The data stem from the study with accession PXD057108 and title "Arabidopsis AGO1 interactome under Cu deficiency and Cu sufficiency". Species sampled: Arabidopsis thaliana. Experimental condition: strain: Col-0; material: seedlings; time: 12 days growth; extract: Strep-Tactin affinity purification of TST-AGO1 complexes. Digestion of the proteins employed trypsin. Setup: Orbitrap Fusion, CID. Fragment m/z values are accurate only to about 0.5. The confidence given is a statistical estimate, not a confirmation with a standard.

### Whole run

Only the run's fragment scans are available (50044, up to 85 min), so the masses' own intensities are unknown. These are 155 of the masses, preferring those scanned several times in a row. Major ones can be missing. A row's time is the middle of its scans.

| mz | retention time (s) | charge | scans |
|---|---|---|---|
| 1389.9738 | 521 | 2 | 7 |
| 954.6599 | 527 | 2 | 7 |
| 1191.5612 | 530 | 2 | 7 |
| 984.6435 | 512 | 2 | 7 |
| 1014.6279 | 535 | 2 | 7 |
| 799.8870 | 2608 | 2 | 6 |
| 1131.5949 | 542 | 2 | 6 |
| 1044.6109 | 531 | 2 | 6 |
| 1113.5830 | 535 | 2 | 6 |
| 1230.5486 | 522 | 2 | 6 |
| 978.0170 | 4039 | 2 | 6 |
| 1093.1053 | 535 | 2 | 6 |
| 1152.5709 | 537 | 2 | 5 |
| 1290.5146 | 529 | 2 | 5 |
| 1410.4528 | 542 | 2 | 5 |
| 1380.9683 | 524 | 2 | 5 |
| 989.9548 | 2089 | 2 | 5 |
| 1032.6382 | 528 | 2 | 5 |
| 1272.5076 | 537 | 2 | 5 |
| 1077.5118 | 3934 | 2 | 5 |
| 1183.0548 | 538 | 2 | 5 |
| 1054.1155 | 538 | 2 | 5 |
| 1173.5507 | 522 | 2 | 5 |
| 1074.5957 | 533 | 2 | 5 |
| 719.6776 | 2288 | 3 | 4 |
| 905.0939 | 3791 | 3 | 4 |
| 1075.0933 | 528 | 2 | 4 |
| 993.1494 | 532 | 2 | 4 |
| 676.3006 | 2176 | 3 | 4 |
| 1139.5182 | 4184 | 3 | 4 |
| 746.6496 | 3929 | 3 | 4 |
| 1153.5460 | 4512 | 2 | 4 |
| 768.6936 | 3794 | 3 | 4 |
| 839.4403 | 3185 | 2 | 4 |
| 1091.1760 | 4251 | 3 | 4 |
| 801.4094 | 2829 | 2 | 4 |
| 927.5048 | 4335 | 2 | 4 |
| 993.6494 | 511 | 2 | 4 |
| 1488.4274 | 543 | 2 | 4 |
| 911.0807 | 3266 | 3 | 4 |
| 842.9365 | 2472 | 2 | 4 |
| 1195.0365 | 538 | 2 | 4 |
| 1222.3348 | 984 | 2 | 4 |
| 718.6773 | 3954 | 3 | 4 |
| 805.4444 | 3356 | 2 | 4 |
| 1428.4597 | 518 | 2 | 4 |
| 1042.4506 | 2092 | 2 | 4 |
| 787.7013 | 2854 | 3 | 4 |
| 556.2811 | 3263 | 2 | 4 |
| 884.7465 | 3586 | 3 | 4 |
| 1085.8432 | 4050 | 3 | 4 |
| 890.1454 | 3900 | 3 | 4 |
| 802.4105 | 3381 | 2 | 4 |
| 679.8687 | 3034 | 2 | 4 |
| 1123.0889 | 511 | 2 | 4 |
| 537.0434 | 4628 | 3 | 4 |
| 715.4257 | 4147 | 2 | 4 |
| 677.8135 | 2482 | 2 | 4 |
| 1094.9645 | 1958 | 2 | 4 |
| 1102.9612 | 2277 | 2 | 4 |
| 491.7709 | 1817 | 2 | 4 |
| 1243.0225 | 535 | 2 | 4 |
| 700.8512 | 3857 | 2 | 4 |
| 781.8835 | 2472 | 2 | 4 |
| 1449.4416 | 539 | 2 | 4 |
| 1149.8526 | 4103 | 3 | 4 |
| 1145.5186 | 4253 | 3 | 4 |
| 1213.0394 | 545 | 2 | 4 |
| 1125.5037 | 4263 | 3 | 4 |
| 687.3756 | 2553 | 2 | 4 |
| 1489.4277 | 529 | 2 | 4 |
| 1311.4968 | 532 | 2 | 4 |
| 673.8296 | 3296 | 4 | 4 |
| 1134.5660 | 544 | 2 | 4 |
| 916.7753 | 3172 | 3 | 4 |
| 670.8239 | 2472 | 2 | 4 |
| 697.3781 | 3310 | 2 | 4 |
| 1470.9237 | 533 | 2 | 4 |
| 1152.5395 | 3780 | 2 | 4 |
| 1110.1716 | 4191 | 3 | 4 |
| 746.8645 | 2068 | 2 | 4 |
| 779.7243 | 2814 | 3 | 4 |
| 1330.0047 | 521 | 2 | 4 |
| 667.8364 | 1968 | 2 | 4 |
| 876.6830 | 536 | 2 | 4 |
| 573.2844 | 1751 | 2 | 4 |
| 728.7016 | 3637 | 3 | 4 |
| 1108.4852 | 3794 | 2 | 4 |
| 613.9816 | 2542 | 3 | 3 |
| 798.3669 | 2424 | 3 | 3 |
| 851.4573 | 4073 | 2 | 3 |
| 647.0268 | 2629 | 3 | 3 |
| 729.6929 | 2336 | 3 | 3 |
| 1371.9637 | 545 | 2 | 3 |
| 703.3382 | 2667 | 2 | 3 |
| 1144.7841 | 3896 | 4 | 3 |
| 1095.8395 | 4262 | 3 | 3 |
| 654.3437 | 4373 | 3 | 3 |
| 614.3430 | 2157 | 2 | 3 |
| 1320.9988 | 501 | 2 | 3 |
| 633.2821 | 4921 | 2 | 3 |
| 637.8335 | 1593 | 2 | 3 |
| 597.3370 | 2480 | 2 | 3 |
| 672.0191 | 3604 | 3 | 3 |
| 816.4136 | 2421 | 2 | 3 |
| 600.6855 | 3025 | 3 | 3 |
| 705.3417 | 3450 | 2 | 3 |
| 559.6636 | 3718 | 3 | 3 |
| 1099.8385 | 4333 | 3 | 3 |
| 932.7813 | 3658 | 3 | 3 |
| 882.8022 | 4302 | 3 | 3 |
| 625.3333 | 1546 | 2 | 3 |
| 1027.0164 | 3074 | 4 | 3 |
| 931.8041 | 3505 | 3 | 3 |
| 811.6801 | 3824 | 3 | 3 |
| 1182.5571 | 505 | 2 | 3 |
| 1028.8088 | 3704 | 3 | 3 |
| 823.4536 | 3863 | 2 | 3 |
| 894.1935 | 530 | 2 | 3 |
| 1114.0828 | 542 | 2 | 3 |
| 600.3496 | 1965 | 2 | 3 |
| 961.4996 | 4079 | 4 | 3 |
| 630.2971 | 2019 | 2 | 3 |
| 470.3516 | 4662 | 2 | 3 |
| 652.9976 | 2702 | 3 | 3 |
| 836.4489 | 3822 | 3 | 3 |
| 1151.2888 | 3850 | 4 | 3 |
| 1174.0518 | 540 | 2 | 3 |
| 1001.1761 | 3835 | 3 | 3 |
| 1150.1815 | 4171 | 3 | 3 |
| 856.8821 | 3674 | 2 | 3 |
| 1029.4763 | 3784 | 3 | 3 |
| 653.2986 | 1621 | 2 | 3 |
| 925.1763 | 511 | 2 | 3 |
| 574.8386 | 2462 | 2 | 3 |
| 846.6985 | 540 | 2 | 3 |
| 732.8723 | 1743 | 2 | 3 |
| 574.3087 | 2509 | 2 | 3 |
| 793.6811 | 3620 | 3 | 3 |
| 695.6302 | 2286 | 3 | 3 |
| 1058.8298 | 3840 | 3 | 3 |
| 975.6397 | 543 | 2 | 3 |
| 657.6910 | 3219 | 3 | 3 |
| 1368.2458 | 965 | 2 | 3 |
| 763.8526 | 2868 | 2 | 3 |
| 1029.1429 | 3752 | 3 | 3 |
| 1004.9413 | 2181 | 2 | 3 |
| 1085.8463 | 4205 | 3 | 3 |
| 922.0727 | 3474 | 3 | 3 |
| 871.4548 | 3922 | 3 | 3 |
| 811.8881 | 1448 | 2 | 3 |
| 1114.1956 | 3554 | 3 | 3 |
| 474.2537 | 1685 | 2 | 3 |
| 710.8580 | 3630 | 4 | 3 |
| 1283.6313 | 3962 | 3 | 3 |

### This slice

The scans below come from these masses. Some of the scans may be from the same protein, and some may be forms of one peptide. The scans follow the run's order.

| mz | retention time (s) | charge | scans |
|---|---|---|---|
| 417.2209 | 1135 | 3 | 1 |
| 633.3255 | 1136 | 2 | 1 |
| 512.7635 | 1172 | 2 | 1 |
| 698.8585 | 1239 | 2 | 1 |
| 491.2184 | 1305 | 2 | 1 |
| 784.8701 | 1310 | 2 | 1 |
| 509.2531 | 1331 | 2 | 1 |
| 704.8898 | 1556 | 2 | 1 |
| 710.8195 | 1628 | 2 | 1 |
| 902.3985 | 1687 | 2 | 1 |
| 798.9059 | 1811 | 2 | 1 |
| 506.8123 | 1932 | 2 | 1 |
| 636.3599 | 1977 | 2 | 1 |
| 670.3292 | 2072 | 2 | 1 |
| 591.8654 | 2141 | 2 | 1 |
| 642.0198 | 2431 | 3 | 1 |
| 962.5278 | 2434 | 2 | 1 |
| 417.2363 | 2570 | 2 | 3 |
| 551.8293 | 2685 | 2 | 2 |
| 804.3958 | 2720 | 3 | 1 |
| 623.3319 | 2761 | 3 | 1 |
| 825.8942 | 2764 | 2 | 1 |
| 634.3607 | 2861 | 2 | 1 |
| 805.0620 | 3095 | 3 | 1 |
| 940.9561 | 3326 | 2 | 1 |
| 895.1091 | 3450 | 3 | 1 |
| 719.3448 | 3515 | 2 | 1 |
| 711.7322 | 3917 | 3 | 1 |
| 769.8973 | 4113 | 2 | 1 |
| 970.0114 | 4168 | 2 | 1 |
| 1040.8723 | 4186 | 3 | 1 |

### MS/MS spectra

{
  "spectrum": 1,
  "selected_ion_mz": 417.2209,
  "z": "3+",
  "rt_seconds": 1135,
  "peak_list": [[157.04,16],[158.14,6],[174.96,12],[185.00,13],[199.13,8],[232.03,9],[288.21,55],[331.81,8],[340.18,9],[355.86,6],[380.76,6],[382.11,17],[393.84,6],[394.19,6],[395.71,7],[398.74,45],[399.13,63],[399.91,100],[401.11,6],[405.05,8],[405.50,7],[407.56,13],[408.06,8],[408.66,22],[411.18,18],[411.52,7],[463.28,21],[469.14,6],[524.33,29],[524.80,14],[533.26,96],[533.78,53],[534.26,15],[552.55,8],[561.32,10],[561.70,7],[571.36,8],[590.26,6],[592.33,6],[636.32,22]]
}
Assigned peaks: y4 = 463.28; y5 +E = 592.33; y6++ +S = 340.18; y8++ +EE = 469.14; y9++ +K = 533.26; b2 +AI = 185.00; b5 +KEE = 571.36; b7++ +SE = 394.19; b10++ +GKM = 552.55; y9-H2O++ = 524.33; a2 or b3++ = 157.04; parent-H2O+++ = 411.18
Peptide matches: {"AIKEESEGKMK": "almost certain"}
Protein: Glyceraldehyde-3-phosphate dehydrogenase GAPC2, cytosolic (GAPC2, Q9FX54)

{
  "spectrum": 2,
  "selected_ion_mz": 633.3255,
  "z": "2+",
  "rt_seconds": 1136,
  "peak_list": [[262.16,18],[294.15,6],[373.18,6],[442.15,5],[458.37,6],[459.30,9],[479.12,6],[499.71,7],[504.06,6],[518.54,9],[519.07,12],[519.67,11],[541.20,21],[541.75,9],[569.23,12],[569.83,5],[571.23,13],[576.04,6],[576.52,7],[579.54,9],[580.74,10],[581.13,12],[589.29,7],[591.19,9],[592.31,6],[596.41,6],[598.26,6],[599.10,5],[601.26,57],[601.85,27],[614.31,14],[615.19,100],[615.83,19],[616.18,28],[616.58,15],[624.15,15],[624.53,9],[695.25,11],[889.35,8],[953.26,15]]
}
Relative to scan 1, the neutral mass is about 16.00 Da heavier. The peaks in common include that scan's b5. Moved by the same mass, divided by the ion's charge: scan 1's y4 to 479.12, y9++ to 541.20.
Assigned peaks: y2 +M(ox)K = 294.15; y4 +GK = 479.12; y6 +SE = 695.25; y8 +EE = 953.26; y9++ +K = 541.20; b4 = 442.15; b5 +E = 571.23; y5-NH3 = 591.19; parent-H2O++ = 624.15
Peptide matches: {"AIKEESEGKM(ox)K": "almost certain"}
Protein: Glyceraldehyde-3-phosphate dehydrogenase GAPC2, cytosolic (GAPC2, Q9FX54)

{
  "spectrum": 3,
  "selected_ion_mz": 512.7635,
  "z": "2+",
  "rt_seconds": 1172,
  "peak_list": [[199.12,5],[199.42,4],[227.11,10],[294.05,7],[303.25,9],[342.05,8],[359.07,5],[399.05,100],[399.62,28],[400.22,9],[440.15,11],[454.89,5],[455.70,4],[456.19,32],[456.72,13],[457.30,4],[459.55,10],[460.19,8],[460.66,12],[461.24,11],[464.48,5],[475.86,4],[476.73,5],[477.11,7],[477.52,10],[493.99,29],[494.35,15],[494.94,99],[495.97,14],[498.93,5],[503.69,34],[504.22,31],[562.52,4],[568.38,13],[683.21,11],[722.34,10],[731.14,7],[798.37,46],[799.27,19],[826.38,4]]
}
Assigned peaks: y2 +QR = 303.25; y3 +H = 440.15; y4 +Q = 568.38; y5 +D = 683.21; y6 +D = 798.37; y6++ = 399.62; y7++ +I = 456.19; b2 +II = 227.11; b6 = 722.34; a2 = 199.12; parent-H2O++ = 503.69; y6 isotope = 799.27
Peptide matches: {"IIDDQHQR": "almost certain"}
Protein: Nuclear pore complex protein NUP88 (NUP88, Q9FFK6)

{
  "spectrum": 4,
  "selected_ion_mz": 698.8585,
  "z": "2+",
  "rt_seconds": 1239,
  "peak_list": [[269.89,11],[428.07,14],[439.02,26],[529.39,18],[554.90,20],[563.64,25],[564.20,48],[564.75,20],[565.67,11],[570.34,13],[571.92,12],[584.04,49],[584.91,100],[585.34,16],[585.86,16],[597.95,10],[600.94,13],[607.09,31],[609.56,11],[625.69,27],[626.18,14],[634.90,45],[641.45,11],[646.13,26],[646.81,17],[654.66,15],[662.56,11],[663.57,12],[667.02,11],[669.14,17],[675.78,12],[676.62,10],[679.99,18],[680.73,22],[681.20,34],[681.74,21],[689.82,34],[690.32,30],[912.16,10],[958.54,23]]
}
Assigned peaks: y3 +YEK = 439.02; y10++ = 607.09; y11++ +I = 663.57; b5 = 529.39; b9 = 958.54; parent-H2O++ = 689.82
Peptide matches: {"AITKDTRGDYEK": "highly likely"}
Protein: Annexin D1 (ANN1, Q9SYT0)

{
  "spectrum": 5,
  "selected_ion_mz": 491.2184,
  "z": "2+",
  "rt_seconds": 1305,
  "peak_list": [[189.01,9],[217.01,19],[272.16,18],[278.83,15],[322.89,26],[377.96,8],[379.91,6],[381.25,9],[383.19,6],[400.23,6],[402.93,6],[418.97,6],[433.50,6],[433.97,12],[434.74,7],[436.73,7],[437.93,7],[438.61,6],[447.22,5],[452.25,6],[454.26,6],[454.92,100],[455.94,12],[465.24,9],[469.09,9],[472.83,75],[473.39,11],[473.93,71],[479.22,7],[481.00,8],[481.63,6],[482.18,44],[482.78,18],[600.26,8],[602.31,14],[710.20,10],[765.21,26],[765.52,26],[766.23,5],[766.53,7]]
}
Assigned peaks: y2 +PR = 272.16; y3 +Q = 400.23; y5 +DS = 602.31; y6 +Y = 765.21; b2 +SE = 217.01; b6 = 710.20; a2 = 189.01; parent-H2O++ = 482.18
Peptide matches: {"SEYDSQPR": "almost certain"}
Protein: AT4g05150/C17L7_70 (At4g05150, Q940N7)

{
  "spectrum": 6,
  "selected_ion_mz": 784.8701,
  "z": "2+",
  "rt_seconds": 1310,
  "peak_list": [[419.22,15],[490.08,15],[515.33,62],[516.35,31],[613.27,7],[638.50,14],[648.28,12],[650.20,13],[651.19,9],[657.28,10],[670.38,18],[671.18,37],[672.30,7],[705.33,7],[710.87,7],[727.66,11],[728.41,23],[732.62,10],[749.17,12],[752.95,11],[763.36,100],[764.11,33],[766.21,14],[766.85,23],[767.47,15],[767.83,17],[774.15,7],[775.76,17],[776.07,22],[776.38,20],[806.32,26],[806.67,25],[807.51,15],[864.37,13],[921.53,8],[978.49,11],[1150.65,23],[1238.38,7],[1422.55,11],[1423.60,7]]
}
Assigned peaks: y4 = 419.22; y5 +A = 490.08; y7 +NT = 705.33; y8 +T = 806.32; y9 +D = 921.53; b5 = 648.28; b6 +D = 763.36; b7 +T = 864.37; b8 +N = 978.49; b10 +TA = 1150.65; b13 +SGQ = 1422.55; parent-H2O++ = 776.07; b13 isotope = 1423.60
Peptide matches: {"SQRFEDTNTASGQK": "almost certain"}
Protein: Peptidyl-prolyl cis-trans isomerase CYP21-4 (CYP21-4, Q9C835)

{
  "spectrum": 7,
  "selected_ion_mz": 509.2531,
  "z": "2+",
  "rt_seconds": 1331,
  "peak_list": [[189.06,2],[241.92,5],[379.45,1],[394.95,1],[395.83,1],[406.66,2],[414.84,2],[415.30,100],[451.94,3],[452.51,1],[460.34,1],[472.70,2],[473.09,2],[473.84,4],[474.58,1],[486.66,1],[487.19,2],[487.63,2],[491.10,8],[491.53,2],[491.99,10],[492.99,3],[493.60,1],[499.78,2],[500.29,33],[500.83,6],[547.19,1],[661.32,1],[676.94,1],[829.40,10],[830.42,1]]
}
Assigned peaks: y8 = 829.40; y8++ = 415.30; parent-H2O++ = 500.29; y8 isotope = 830.42
Peptide matches: {"STPANSVEGR": "highly likely"}
Protein: Nuclear pore complex protein NUP88 (NUP88, Q9FFK6)

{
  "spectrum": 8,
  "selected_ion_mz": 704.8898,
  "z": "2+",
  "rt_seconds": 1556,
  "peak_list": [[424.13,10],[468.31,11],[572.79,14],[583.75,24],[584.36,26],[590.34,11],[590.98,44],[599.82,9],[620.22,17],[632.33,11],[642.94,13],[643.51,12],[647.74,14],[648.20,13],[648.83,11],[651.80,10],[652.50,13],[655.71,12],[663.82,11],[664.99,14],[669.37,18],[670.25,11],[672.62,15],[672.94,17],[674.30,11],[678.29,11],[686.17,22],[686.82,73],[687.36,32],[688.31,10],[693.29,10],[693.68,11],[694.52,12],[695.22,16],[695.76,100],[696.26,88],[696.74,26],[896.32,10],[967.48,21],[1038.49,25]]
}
Assigned peaks: y5 = 632.33; y7 +TY = 896.32; y8 +A = 967.48; y9 +A = 1038.49; b4-H2O = 424.13; parent-H2O++ = 695.76
Peptide matches: {"LEKAATYDEIKK": "almost certain"}
Protein: Glyceraldehyde-3-phosphate dehydrogenase GAPC2, cytosolic (GAPC2, Q9FX54) (or a close relative)

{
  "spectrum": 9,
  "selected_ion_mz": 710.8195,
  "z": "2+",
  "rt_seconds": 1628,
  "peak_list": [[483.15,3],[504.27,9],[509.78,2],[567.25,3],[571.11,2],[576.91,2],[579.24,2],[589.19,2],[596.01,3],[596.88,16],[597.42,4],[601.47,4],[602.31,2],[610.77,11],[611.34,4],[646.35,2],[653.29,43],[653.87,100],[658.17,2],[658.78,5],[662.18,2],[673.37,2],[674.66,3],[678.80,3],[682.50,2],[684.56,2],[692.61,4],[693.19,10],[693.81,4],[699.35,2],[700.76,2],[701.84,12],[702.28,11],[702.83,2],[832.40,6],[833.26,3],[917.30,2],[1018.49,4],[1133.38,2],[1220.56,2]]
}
Assigned peaks: y4 = 504.27; y7 +DNV = 832.40; y9 +GE = 1018.49; y9++ = 509.78; y10 +D = 1133.38; y10++ = 567.25; y11 +S = 1220.56; y11++ = 610.77; b9 = 917.30; y6-H2O = 699.35; parent-H2O++ = 701.84; y7 isotope = 833.26
Peptide matches: {"SLSDGEDNVNNTR": "highly likely"}
Protein: Serine/threonine-protein kinase 54 (CBC1, Q9SSA4)

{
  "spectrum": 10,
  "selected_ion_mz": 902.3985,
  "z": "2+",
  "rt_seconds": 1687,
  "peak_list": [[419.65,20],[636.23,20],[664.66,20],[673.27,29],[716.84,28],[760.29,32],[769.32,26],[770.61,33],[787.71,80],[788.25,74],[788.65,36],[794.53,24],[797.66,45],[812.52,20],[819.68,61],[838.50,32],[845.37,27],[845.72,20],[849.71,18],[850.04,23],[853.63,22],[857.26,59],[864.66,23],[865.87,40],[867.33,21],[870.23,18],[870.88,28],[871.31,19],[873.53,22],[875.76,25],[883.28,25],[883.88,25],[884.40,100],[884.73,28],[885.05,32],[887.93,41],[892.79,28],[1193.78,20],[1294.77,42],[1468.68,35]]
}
Assigned peaks: b11 = 1193.78; b12 +T = 1294.77; b14 +SS = 1468.68
Peptide matches: {"VFGDQKQDSSTTSSSTE": "highly likely"}
Protein: UDP-glucuronic acid decarboxylase 4 (UXS4, Q8S8T4)

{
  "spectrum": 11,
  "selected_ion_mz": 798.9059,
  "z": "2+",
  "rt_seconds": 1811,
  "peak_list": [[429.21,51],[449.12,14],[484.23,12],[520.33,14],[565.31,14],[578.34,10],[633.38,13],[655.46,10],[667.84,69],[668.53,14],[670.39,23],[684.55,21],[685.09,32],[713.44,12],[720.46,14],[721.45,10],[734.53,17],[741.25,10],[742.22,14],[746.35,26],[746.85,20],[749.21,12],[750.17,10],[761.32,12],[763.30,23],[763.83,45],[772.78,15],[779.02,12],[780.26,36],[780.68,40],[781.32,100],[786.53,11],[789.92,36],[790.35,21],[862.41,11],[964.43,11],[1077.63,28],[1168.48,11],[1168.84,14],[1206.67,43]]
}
Assigned peaks: y4 = 429.21; y6 +GF = 633.38; y7 +S = 720.46; y9 +AA = 862.41; y11 +SQ = 1077.63; y12 +E = 1206.67; y13++ +K = 667.84; b4 = 520.33; b9 = 964.43; parent-H2O++ = 789.92
Peptide matches: {"VYKESQAASGFPNAK": "almost certain"}
Protein: RNI-like superfamily protein (EMB2004, Q93ZV8)

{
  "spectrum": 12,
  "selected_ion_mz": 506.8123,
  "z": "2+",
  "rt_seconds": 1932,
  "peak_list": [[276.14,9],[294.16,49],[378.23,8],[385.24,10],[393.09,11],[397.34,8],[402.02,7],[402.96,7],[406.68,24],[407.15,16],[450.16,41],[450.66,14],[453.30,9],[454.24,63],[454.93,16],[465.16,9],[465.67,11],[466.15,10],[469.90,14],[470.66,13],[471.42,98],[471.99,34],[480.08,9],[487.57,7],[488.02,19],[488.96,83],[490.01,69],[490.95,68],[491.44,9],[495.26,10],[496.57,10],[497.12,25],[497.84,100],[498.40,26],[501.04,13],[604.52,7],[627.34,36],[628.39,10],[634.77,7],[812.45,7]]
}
Assigned peaks: y3 +PIR = 385.24; y5 +EL = 627.34; y6++ +K = 378.23; y7 +G = 812.45; y7++ = 406.68; y8++ +S = 450.16; parent-H2O++ = 497.84
Peptide matches: {"LSGKELPIR": "almost certain"}
Protein: ATP-citrate synthase alpha chain protein 1 (ACLA-1, Q9SGY2)

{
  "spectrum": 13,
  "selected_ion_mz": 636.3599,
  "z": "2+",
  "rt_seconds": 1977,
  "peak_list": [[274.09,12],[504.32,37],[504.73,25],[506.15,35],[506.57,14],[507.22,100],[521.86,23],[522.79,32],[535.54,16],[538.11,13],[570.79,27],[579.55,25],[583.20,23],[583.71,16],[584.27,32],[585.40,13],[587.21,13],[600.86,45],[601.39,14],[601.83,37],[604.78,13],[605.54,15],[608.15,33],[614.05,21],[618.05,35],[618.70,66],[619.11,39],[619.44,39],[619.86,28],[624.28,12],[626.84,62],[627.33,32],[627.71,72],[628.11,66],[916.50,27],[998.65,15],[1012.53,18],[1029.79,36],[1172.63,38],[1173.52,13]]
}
Assigned peaks: y7 = 916.50; y8 +L = 1029.79; y9++ +K = 579.55; b5 = 608.15; b8 +YQI = 1012.53; parent-H2O++ = 627.71
Peptide matches: {"NKLDHYQILK": "about even"}
Protein: Large ribosomal subunit protein uL23z (RPL23AA, Q8LD46) (or a close relative), if the peptide is right

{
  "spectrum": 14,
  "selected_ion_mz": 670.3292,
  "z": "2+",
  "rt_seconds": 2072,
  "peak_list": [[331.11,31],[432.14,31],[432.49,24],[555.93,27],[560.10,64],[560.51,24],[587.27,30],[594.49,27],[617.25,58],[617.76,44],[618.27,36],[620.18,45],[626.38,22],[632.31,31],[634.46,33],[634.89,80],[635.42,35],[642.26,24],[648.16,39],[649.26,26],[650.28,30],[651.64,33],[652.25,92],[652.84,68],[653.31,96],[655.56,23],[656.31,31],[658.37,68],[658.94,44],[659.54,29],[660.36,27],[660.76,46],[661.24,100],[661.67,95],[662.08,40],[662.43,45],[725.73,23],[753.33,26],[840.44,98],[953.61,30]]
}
Assigned peaks: y3 +PSK = 331.11; y4 +T = 432.14; y7 +SFS = 753.33; y8 +S = 840.44; y9 +I = 953.61; b6 = 587.27; parent-H2O++ = 661.24
Peptide matches: {"NGSQISSFSTPSK": "highly likely"}
Protein: hypothetical protein (AXX17_At1g07700, A0A178W5B6)

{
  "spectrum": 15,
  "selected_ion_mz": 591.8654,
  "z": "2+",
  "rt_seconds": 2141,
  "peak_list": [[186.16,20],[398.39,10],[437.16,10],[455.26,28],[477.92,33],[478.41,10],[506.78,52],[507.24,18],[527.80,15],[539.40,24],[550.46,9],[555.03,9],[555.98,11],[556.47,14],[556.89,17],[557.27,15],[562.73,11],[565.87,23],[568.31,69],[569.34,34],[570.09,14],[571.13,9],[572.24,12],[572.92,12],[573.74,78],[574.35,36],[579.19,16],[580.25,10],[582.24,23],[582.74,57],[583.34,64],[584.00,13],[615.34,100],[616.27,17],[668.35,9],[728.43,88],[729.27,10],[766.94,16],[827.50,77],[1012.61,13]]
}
Assigned peaks: y6 = 615.34; y7 +L = 728.43; y8 +V = 827.50; y9++ +K = 478.41; y10 +G = 1012.61; y10++ = 506.78; y11++ +V = 556.47; b5 = 455.26; b6 +L = 568.31; y2-H2O = 186.16; b6-H2O = 550.46; parent-H2O++ = 583.34; b6 isotope = 569.34; y6 isotope = 616.27; y7 isotope = 729.27
Peptide matches: {"AVGKVLPSLNGK": "almost certain"}
Protein: Glyceraldehyde-3-phosphate dehydrogenase GAPC2, cytosolic (GAPC2, Q9FX54)

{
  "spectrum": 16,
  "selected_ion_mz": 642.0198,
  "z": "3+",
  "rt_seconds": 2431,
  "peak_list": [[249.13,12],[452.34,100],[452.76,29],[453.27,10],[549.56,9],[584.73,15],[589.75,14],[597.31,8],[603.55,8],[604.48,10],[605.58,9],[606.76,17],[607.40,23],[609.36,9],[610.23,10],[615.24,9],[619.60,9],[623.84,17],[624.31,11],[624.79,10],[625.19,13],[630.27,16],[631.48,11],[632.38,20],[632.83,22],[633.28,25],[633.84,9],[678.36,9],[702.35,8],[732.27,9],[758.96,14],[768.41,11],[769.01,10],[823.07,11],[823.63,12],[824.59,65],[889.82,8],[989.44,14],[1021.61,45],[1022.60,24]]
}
Assigned peaks: y5 = 607.40; y6 +A = 678.36; y8++ +PK = 452.34; y13++ = 732.27; y15++ +AI = 824.59; y16+++ +Y = 604.48; b9 = 1021.61; b11++ +PK = 623.84; b16++ = 889.82; a2 = 249.13; b9 isotope = 1022.60
Peptide matches: {"IYAIDTKTDPKAPSLYK": "almost certain"}
Protein: Selenium-binding protein 2 (SBP2, Q93WN0)

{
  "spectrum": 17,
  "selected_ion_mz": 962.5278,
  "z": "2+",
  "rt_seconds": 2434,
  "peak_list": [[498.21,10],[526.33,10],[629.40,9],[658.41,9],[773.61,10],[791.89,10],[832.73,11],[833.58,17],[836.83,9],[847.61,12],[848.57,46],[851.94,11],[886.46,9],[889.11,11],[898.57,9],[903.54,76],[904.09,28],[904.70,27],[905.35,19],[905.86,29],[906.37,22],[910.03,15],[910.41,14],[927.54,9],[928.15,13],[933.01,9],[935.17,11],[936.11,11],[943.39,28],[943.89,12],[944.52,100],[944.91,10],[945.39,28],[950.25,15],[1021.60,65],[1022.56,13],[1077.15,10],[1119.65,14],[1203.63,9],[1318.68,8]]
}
Assigned peaks: y8 = 903.54; y10 +TD = 1119.65; b9 = 1021.60; y8-NH3 = 886.46; b8 or y16++ = 906.37; b9 isotope = 1022.56
Peptide matches: {"IYAIDTKTDPKAPSLYK": "highly likely"}
Protein: Selenium-binding protein 2 (SBP2, Q93WN0)

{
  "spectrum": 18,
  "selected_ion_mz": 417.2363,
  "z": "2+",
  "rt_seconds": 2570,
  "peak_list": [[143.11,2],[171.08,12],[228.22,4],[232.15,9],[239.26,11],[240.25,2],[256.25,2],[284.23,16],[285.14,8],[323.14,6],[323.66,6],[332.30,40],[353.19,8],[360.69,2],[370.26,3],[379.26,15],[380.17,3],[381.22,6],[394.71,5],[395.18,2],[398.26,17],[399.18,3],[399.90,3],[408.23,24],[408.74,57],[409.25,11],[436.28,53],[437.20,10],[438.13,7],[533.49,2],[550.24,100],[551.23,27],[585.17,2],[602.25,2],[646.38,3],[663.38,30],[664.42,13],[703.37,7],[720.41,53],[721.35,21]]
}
Assigned peaks: y2 +GR = 232.15; y3 +F = 379.26; y4 +G = 436.28; y5 +N = 550.24; y6 +I = 663.38; y6++ = 332.30; y7 +G = 720.41; y7++ = 360.69; b2 +IG = 171.08; b3 +I = 284.23; b4 +N = 398.26; y6-NH3 = 646.38; y7-NH3 = 703.37; b4-NH3 = 381.22; a2 = 143.11; a3 = 256.25; a4 = 370.26; parent-H2O++ = 408.23; b4 isotope = 399.18; y4 isotope = 437.20; y5 isotope = 551.23; y6 isotope = 664.42; y7 isotope = 721.35
Peptide matches: {"IGINGFGR": "almost certain"}
Protein: Glyceraldehyde-3-phosphate dehydrogenase GAPC2, cytosolic (GAPC2, Q9FX54) (or a close relative)

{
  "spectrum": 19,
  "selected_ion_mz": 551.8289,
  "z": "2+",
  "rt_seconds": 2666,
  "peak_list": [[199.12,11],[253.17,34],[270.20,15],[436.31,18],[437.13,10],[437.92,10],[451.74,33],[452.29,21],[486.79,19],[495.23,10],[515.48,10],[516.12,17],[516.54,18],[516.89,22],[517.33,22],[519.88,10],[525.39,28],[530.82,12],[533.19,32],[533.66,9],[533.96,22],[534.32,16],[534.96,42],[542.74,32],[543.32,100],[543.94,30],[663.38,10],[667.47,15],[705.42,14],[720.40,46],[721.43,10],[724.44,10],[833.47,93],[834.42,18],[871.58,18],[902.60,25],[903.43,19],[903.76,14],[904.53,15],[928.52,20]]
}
Relative to scan 18, the neutral mass is about 269.19 Da heavier. Shared peaks include scan 18's y4, y6 and y7. Moved by the same mass, divided by the ion's charge: scan 18's b4 to 667.47 (b6 here), y7++ to 495.23 (y9++ here).
Assigned peaks: y4 = 436.31; y6 +IN = 663.38; y7 +G = 720.40; y8 +I = 833.47; y9++ +R = 495.23; b2 +IR = 270.20; b6 = 667.47; b7 +G = 724.44; b8 +F = 871.58; b9 +G = 928.52; b2-NH3 = 253.17; a5 = 525.39; parent-H2O++ = 543.32; y7 isotope = 721.43; y8 isotope = 834.42
Peptide matches: {"IRIGINGFGR": "almost certain"}
Protein: Glyceraldehyde-3-phosphate dehydrogenase GAPC2, cytosolic (GAPC2, Q9FX54) (or a close relative)

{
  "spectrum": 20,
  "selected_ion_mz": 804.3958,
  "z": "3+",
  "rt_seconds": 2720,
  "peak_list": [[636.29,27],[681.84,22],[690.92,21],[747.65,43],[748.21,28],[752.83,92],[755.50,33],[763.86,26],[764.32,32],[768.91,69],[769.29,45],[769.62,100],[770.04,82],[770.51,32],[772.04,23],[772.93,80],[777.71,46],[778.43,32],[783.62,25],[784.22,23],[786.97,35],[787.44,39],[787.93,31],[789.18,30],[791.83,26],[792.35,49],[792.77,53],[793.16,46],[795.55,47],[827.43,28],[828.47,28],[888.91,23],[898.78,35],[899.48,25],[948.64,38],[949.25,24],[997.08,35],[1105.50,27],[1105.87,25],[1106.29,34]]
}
Assigned peaks: y5 = 636.29; b14++ = 752.83; b17++ +ALS = 888.91
Peptide matches: {"FLHDPSKDTGYVGSALSSNM(ox)IR": "about even"}
Protein: Selenium-binding protein 2 (SBP2, Q93WN0), if the peptide is right

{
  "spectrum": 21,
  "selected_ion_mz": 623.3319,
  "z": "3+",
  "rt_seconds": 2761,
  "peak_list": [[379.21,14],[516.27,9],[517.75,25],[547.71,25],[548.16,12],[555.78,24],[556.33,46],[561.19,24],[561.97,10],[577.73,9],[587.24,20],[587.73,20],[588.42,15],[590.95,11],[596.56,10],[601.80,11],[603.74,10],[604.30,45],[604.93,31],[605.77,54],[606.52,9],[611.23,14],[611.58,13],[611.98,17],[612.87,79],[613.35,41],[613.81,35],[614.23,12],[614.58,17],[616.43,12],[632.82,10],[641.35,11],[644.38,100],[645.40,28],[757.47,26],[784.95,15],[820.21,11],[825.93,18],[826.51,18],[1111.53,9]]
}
Assigned peaks: y5 = 516.27; y6 +A = 587.24; y7 +G = 644.38; y8 +L = 757.47; y8++ = 379.21; b11 = 1111.53; b11++ = 556.33; b12++ +L = 612.87; b13++ +G = 641.35; b17++ = 825.93; y7 isotope = 645.40
Peptide matches: {"NLHLNGNYGGALGANALAK": "highly likely"}
Protein: RNI-like superfamily protein (EMB2004, Q93ZV8)

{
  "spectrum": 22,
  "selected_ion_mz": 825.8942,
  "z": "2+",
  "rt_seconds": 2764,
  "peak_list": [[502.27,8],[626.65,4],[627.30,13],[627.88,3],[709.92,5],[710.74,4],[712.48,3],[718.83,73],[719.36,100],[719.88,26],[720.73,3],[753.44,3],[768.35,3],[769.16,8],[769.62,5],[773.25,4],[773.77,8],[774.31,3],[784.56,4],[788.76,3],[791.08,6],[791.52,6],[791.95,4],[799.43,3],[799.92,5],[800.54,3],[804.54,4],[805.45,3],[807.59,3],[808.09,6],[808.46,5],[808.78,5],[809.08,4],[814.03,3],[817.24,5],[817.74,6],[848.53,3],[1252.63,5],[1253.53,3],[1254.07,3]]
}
Assigned peaks: y4 = 502.27; y8 = 848.53; y12 = 1252.63; y12++ = 627.30; y14++ +PS = 718.83; y15++ +V = 768.35; y12 isotope = 1253.53
Peptide matches: {"DVPSPYGSTSSAPVMR": "highly likely"}
Protein: AT4g05150/C17L7_70 (At4g05150, Q940N7)

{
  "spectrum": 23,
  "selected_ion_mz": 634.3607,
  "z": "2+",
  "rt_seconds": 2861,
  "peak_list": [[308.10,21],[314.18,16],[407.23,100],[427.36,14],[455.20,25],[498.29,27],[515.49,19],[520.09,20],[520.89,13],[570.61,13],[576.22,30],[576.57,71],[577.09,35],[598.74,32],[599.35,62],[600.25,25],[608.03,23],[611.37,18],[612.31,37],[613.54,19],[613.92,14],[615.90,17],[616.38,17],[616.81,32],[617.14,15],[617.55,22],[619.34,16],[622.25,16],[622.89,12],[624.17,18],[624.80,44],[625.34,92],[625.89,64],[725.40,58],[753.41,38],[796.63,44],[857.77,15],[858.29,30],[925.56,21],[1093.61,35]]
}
Assigned peaks: y4 = 515.49; y7++ +ANL = 407.23; b4 = 455.20; b7 +ANL = 753.41; b10 +ALR = 1093.61; y2-NH3 = 314.18; y5-NH3 = 611.37; y8-NH3 = 925.56; b3-H2O = 308.10; b6-H2O = 622.25; y3-NH3 or a4 = 427.36; y4-NH3 or a5 = 498.29; parent-H2O++ = 625.34
Peptide matches: {"(pyro)-QTIEANLALRR": "more likely than not"}
Protein: ATP synthase epsilon chain, chloroplastic (atpE, P09468), if the peptide is right

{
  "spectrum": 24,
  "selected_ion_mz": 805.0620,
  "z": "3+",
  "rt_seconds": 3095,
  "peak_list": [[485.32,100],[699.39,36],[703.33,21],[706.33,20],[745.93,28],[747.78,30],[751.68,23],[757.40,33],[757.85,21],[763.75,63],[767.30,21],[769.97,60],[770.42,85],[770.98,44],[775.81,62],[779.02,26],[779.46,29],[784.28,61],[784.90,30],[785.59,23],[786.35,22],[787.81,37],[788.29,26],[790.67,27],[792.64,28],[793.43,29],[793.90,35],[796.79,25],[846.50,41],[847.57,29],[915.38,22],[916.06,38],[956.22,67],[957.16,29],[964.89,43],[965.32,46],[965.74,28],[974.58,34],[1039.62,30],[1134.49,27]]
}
Assigned peaks: y4 = 485.32; y6 +DV = 699.39; y7 +F = 846.50; y8 +Q = 974.58; y20+++ = 757.40; b7 = 703.33; b15++ = 784.28; b17++ +FD = 915.38; b18++ +V = 965.32; b21++ +PQI = 1134.49; y7 isotope = 847.57
Peptide matches: {"GSPYKAVGEDGNTYQFDVPQIK": "highly likely"}
Protein: Selenium-binding protein 2 (SBP2, Q93WN0)

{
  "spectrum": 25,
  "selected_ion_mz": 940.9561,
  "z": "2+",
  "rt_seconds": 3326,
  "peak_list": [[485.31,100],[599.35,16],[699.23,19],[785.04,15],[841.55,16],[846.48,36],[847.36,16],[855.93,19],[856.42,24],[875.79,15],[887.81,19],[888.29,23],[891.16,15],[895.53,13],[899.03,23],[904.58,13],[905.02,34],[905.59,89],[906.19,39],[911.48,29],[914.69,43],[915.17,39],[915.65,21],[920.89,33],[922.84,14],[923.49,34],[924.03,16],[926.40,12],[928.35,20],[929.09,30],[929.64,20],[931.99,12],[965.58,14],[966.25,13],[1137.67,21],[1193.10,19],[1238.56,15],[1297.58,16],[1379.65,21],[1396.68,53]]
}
Relative to scan 24, this peptide measures about 532.27 Da lighter. The peaks in common include that scan's y4, y6 and y7.
Assigned peaks: y4 = 485.31; y6 +DV = 699.23; y7 +F = 846.48; y9 +YQ = 1137.67; y10 +T = 1238.56; y15++ = 855.93; y16++ +V = 905.59; b12 = 1297.58; b13 +V = 1396.68; b13-NH3 = 1379.65; parent-H2O++ = 931.99; y7 isotope = 847.36
Peptide matches: {"AVGEDGNTYQFDVPQIK": "almost certain"}
Protein: Selenium-binding protein 2 (SBP2, Q93WN0)

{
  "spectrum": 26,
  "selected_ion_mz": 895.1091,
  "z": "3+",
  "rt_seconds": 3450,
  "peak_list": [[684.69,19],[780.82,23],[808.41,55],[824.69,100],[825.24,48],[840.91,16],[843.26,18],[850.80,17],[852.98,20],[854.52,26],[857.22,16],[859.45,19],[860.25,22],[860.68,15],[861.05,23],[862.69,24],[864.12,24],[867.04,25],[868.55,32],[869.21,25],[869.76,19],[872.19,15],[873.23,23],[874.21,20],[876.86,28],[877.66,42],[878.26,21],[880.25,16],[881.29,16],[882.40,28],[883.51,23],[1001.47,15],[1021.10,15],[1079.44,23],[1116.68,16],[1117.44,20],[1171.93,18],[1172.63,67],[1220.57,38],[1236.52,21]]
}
Assigned peaks: y8 = 1001.47; y9 +D = 1116.68; y20++ = 1171.93; y21+++ +K = 824.69; b21++ = 1220.57; y7-H2O = 882.40; y18++ or b10-H2O = 1079.44
Peptide matches: {"VLKGEDVVQEIEEVDTDEHFQPK": "highly likely"}
Protein: Peptidyl-prolyl cis-trans isomerase CYP21-4 (CYP21-4, Q9C835)

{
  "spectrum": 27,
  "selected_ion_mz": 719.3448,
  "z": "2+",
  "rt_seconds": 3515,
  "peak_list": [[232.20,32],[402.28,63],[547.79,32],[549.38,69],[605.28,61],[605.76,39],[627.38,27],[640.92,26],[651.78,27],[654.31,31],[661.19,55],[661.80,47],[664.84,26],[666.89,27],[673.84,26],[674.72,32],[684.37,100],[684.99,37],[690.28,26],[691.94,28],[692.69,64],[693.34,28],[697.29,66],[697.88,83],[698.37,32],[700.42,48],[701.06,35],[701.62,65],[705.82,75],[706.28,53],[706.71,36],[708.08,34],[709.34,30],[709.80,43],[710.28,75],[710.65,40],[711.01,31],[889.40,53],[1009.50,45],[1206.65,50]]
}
Assigned peaks: y2 +GR = 232.20; y4 +GL = 402.28; y5 +F = 549.38; y9 = 1009.50; y11++ +EA = 605.28; y12++ +I = 661.80; b8 = 889.40; b11 +FGL = 1206.65; parent-H2O++ = 710.28
Peptide matches: {"DIEAC(cam)SNVFGLGR": "almost certain"}
Protein: AT4g22610/F7K2_190 (At4g22610, Q9SUV8)

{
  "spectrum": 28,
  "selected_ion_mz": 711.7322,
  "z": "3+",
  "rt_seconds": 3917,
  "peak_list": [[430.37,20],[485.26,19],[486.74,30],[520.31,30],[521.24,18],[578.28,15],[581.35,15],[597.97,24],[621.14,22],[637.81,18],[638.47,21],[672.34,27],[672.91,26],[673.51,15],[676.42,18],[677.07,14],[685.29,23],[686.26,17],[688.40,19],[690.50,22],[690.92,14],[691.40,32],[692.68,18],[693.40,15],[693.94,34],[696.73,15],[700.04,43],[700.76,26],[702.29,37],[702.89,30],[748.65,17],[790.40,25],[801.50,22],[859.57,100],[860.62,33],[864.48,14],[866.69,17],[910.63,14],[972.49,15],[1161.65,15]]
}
Assigned peaks: y8 = 859.57; y9 +L = 972.49; y13++ = 672.34; b5 = 578.28; b6 +L = 691.40; b7 +V = 790.40; b11 = 1161.65; b11++ = 581.35; b12++ +L = 637.81; y8 isotope = 860.62
Peptide matches: {"LATEYLVSQGVLPQTVLSSK": "highly likely"}
Protein: Uncharacterized protein At4g26450 (At4g26450, P0CB21)

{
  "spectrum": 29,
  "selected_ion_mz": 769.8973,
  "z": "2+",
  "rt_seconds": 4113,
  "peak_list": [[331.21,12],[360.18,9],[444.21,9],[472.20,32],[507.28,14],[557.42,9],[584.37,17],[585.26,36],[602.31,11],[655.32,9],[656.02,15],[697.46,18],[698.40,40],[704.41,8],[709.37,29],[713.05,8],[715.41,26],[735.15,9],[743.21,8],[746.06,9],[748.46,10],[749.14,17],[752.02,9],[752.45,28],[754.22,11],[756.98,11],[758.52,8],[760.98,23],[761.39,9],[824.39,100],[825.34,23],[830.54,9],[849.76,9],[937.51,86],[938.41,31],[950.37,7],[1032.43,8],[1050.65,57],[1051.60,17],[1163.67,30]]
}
Assigned peaks: y3 +NVK = 360.18; y4 +F = 507.28; y6 +SD = 709.37; y7 +D = 824.39; y8 +L = 937.51; y9 +L = 1050.65; y10 +L = 1163.67; y11++ +F = 656.02; b6 = 602.31; b7 +L = 715.41; b8 +D = 830.54; b10 +SD = 1032.43; b5-NH3 = 472.20; b6-H2O = 584.37; b6-NH3 = 585.26; b7-H2O = 697.46; b7-NH3 = 698.40; parent-H2O++ = 760.98; y7 isotope = 825.34; y8 isotope = 938.41; y9 isotope = 1051.60
Peptide matches: {"GNGFLLLDSDFNVK": "almost certain"}
Protein: Selenium-binding protein 2 (SBP2, Q93WN0)

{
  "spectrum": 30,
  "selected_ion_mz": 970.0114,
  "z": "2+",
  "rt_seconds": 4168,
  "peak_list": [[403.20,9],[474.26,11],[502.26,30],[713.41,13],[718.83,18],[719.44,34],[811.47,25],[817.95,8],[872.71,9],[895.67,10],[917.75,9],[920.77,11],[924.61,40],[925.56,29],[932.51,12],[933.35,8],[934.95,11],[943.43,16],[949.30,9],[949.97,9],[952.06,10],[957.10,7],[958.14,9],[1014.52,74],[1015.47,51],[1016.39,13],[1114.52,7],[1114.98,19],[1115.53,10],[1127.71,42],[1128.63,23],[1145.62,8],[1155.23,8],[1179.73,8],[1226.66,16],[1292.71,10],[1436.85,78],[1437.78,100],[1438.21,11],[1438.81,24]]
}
Assigned peaks: none
Peptide matches: no peptide assigned

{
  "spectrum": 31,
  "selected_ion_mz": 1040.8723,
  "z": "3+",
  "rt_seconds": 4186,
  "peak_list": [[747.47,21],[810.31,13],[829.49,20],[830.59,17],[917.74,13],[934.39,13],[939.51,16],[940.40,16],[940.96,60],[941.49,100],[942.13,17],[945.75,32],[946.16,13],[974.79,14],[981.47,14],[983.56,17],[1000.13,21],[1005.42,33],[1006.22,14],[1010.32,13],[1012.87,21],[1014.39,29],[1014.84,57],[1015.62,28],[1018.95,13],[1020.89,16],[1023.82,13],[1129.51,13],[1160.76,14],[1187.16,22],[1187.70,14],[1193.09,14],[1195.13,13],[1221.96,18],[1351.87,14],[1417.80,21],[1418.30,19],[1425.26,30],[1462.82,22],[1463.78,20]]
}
Assigned peaks: y6 = 747.47; y8 +AV = 917.74; y9 +P = 1014.84; y26++ = 1417.80; b13 = 1462.82; b22++ = 1187.16; y15++ or y7-NH3 = 829.49; y26+++ or b8 = 945.75; b13 isotope = 1463.78
Peptide matches: {"WVPLQSHPVFASLPSSQDEPAVSQLFPR isolated at M+1": "about even"}
Protein: Nuclear pore complex protein NUP88 (NUP88, Q9FFK6), if the peptide is right

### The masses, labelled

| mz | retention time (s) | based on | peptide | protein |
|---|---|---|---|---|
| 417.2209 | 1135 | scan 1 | AIKEESEGKMK | GAPC2 |
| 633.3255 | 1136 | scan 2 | AIKEESEGKM(ox)K | GAPC2 |
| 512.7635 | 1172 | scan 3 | IIDDQHQR | NUP88 |
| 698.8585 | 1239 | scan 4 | AITKDTRGDYEK | ANN1 |
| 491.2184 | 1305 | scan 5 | SEYDSQPR | AT4g05150/C17L7_70 (Q940N7) |
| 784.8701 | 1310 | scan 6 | SQRFEDTNTASGQK | CYP21-4 |
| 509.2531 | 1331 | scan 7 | STPANSVEGR | NUP88 |
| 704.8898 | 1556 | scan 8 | LEKAATYDEIKK | GAPC2 (or a close relative) |
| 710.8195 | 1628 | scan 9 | SLSDGEDNVNNTR | CBC1 |
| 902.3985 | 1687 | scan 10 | VFGDQKQDSSTTSSSTE | UXS4 |
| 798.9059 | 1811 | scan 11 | VYKESQAASGFPNAK | RNI-like superfamily protein (Q93ZV8) |
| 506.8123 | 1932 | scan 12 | LSGKELPIR | ACLA-1 |
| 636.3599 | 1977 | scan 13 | NKLDHYQILK (uncertain) | RPL23AA (or a close relative), if the peptide is right |
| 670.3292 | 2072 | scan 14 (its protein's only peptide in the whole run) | NGSQISSFSTPSK | hypothetical protein (A0A178W5B6) (rests on one peptide) |
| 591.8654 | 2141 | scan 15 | AVGKVLPSLNGK | GAPC2 |
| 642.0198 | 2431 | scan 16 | IYAIDTKTDPKAPSLYK | SBP2 |
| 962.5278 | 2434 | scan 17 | IYAIDTKTDPKAPSLYK | SBP2 |
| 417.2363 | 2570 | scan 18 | IGINGFGR | GAPC2 (or a close relative) |
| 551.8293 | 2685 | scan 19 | IRIGINGFGR | GAPC2 (or a close relative) |
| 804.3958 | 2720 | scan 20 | FLHDPSKDTGYVGSALSSNM(ox)IR (uncertain) | SBP2, if the peptide is right |
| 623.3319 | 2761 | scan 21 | NLHLNGNYGGALGANALAK | RNI-like superfamily protein (Q93ZV8) |
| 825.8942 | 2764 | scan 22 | DVPSPYGSTSSAPVMR | AT4g05150/C17L7_70 (Q940N7) |
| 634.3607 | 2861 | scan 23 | (pyro)-QTIEANLALRR (uncertain) | atpE, if the peptide is right |
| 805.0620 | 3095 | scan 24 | GSPYKAVGEDGNTYQFDVPQIK | SBP2 |
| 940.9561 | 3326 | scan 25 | AVGEDGNTYQFDVPQIK | SBP2 |
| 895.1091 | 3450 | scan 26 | VLKGEDVVQEIEEVDTDEHFQPK | CYP21-4 |
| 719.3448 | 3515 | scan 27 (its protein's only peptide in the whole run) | DIEAC(cam)SNVFGLGR | AT4g22610/F7K2_190 (Q9SUV8) (rests on one peptide) |
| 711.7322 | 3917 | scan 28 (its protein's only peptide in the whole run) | LATEYLVSQGVLPQTVLSSK | At4g26450 (rests on one peptide) |
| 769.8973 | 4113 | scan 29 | GNGFLLLDSDFNVK | SBP2 |
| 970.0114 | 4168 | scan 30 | unlabelled | - |
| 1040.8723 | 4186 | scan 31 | WVPLQSHPVFASLPSSQDEPAVSQLFPR isolated at M+1 (uncertain) | NUP88, if the peptide is right |

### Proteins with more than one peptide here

- Scans 1, 2, 8, 15, 18 and 19: 5 peptides of Glyceraldehyde-3-phosphate dehydrogenase GAPC2, cytosolic (GAPC2, Q9FX54). These scans cover residues 6-15, 220-231 and 253-275 of its 338 residues. 3 of the peptides could also come from a close relative.
- Scans 3 and 7: 2 peptides of Nuclear pore complex protein NUP88 (NUP88, Q9FFK6). These scans cover residues 608-617 and 652-659 of its 810 residues. Scan 31 may belong here too.
- Scans 5 and 22: 2 peptides of AT4g05150/C17L7_70 (At4g05150, Q940N7). These scans cover residues 51-58 and 274-289 of its 477 residues.
- Scans 6 and 26: 2 peptides of Peptidyl-prolyl cis-trans isomerase CYP21-4 (CYP21-4, Q9C835). These scans cover residues 62-75 and 200-222 of its 236 residues.
- Scans 11 and 21: 2 peptides of RNI-like superfamily protein (EMB2004, Q93ZV8). These scans cover residues 74-88 and 314-332 of its 605 residues.
- Scans 16, 17, 24, 25 and 29: 4 peptides of Selenium-binding protein 2 (SBP2, Q93WN0). These scans cover residues 118-134, 175-188 and 373-394 of its 487 residues. Scan 20 may belong here too.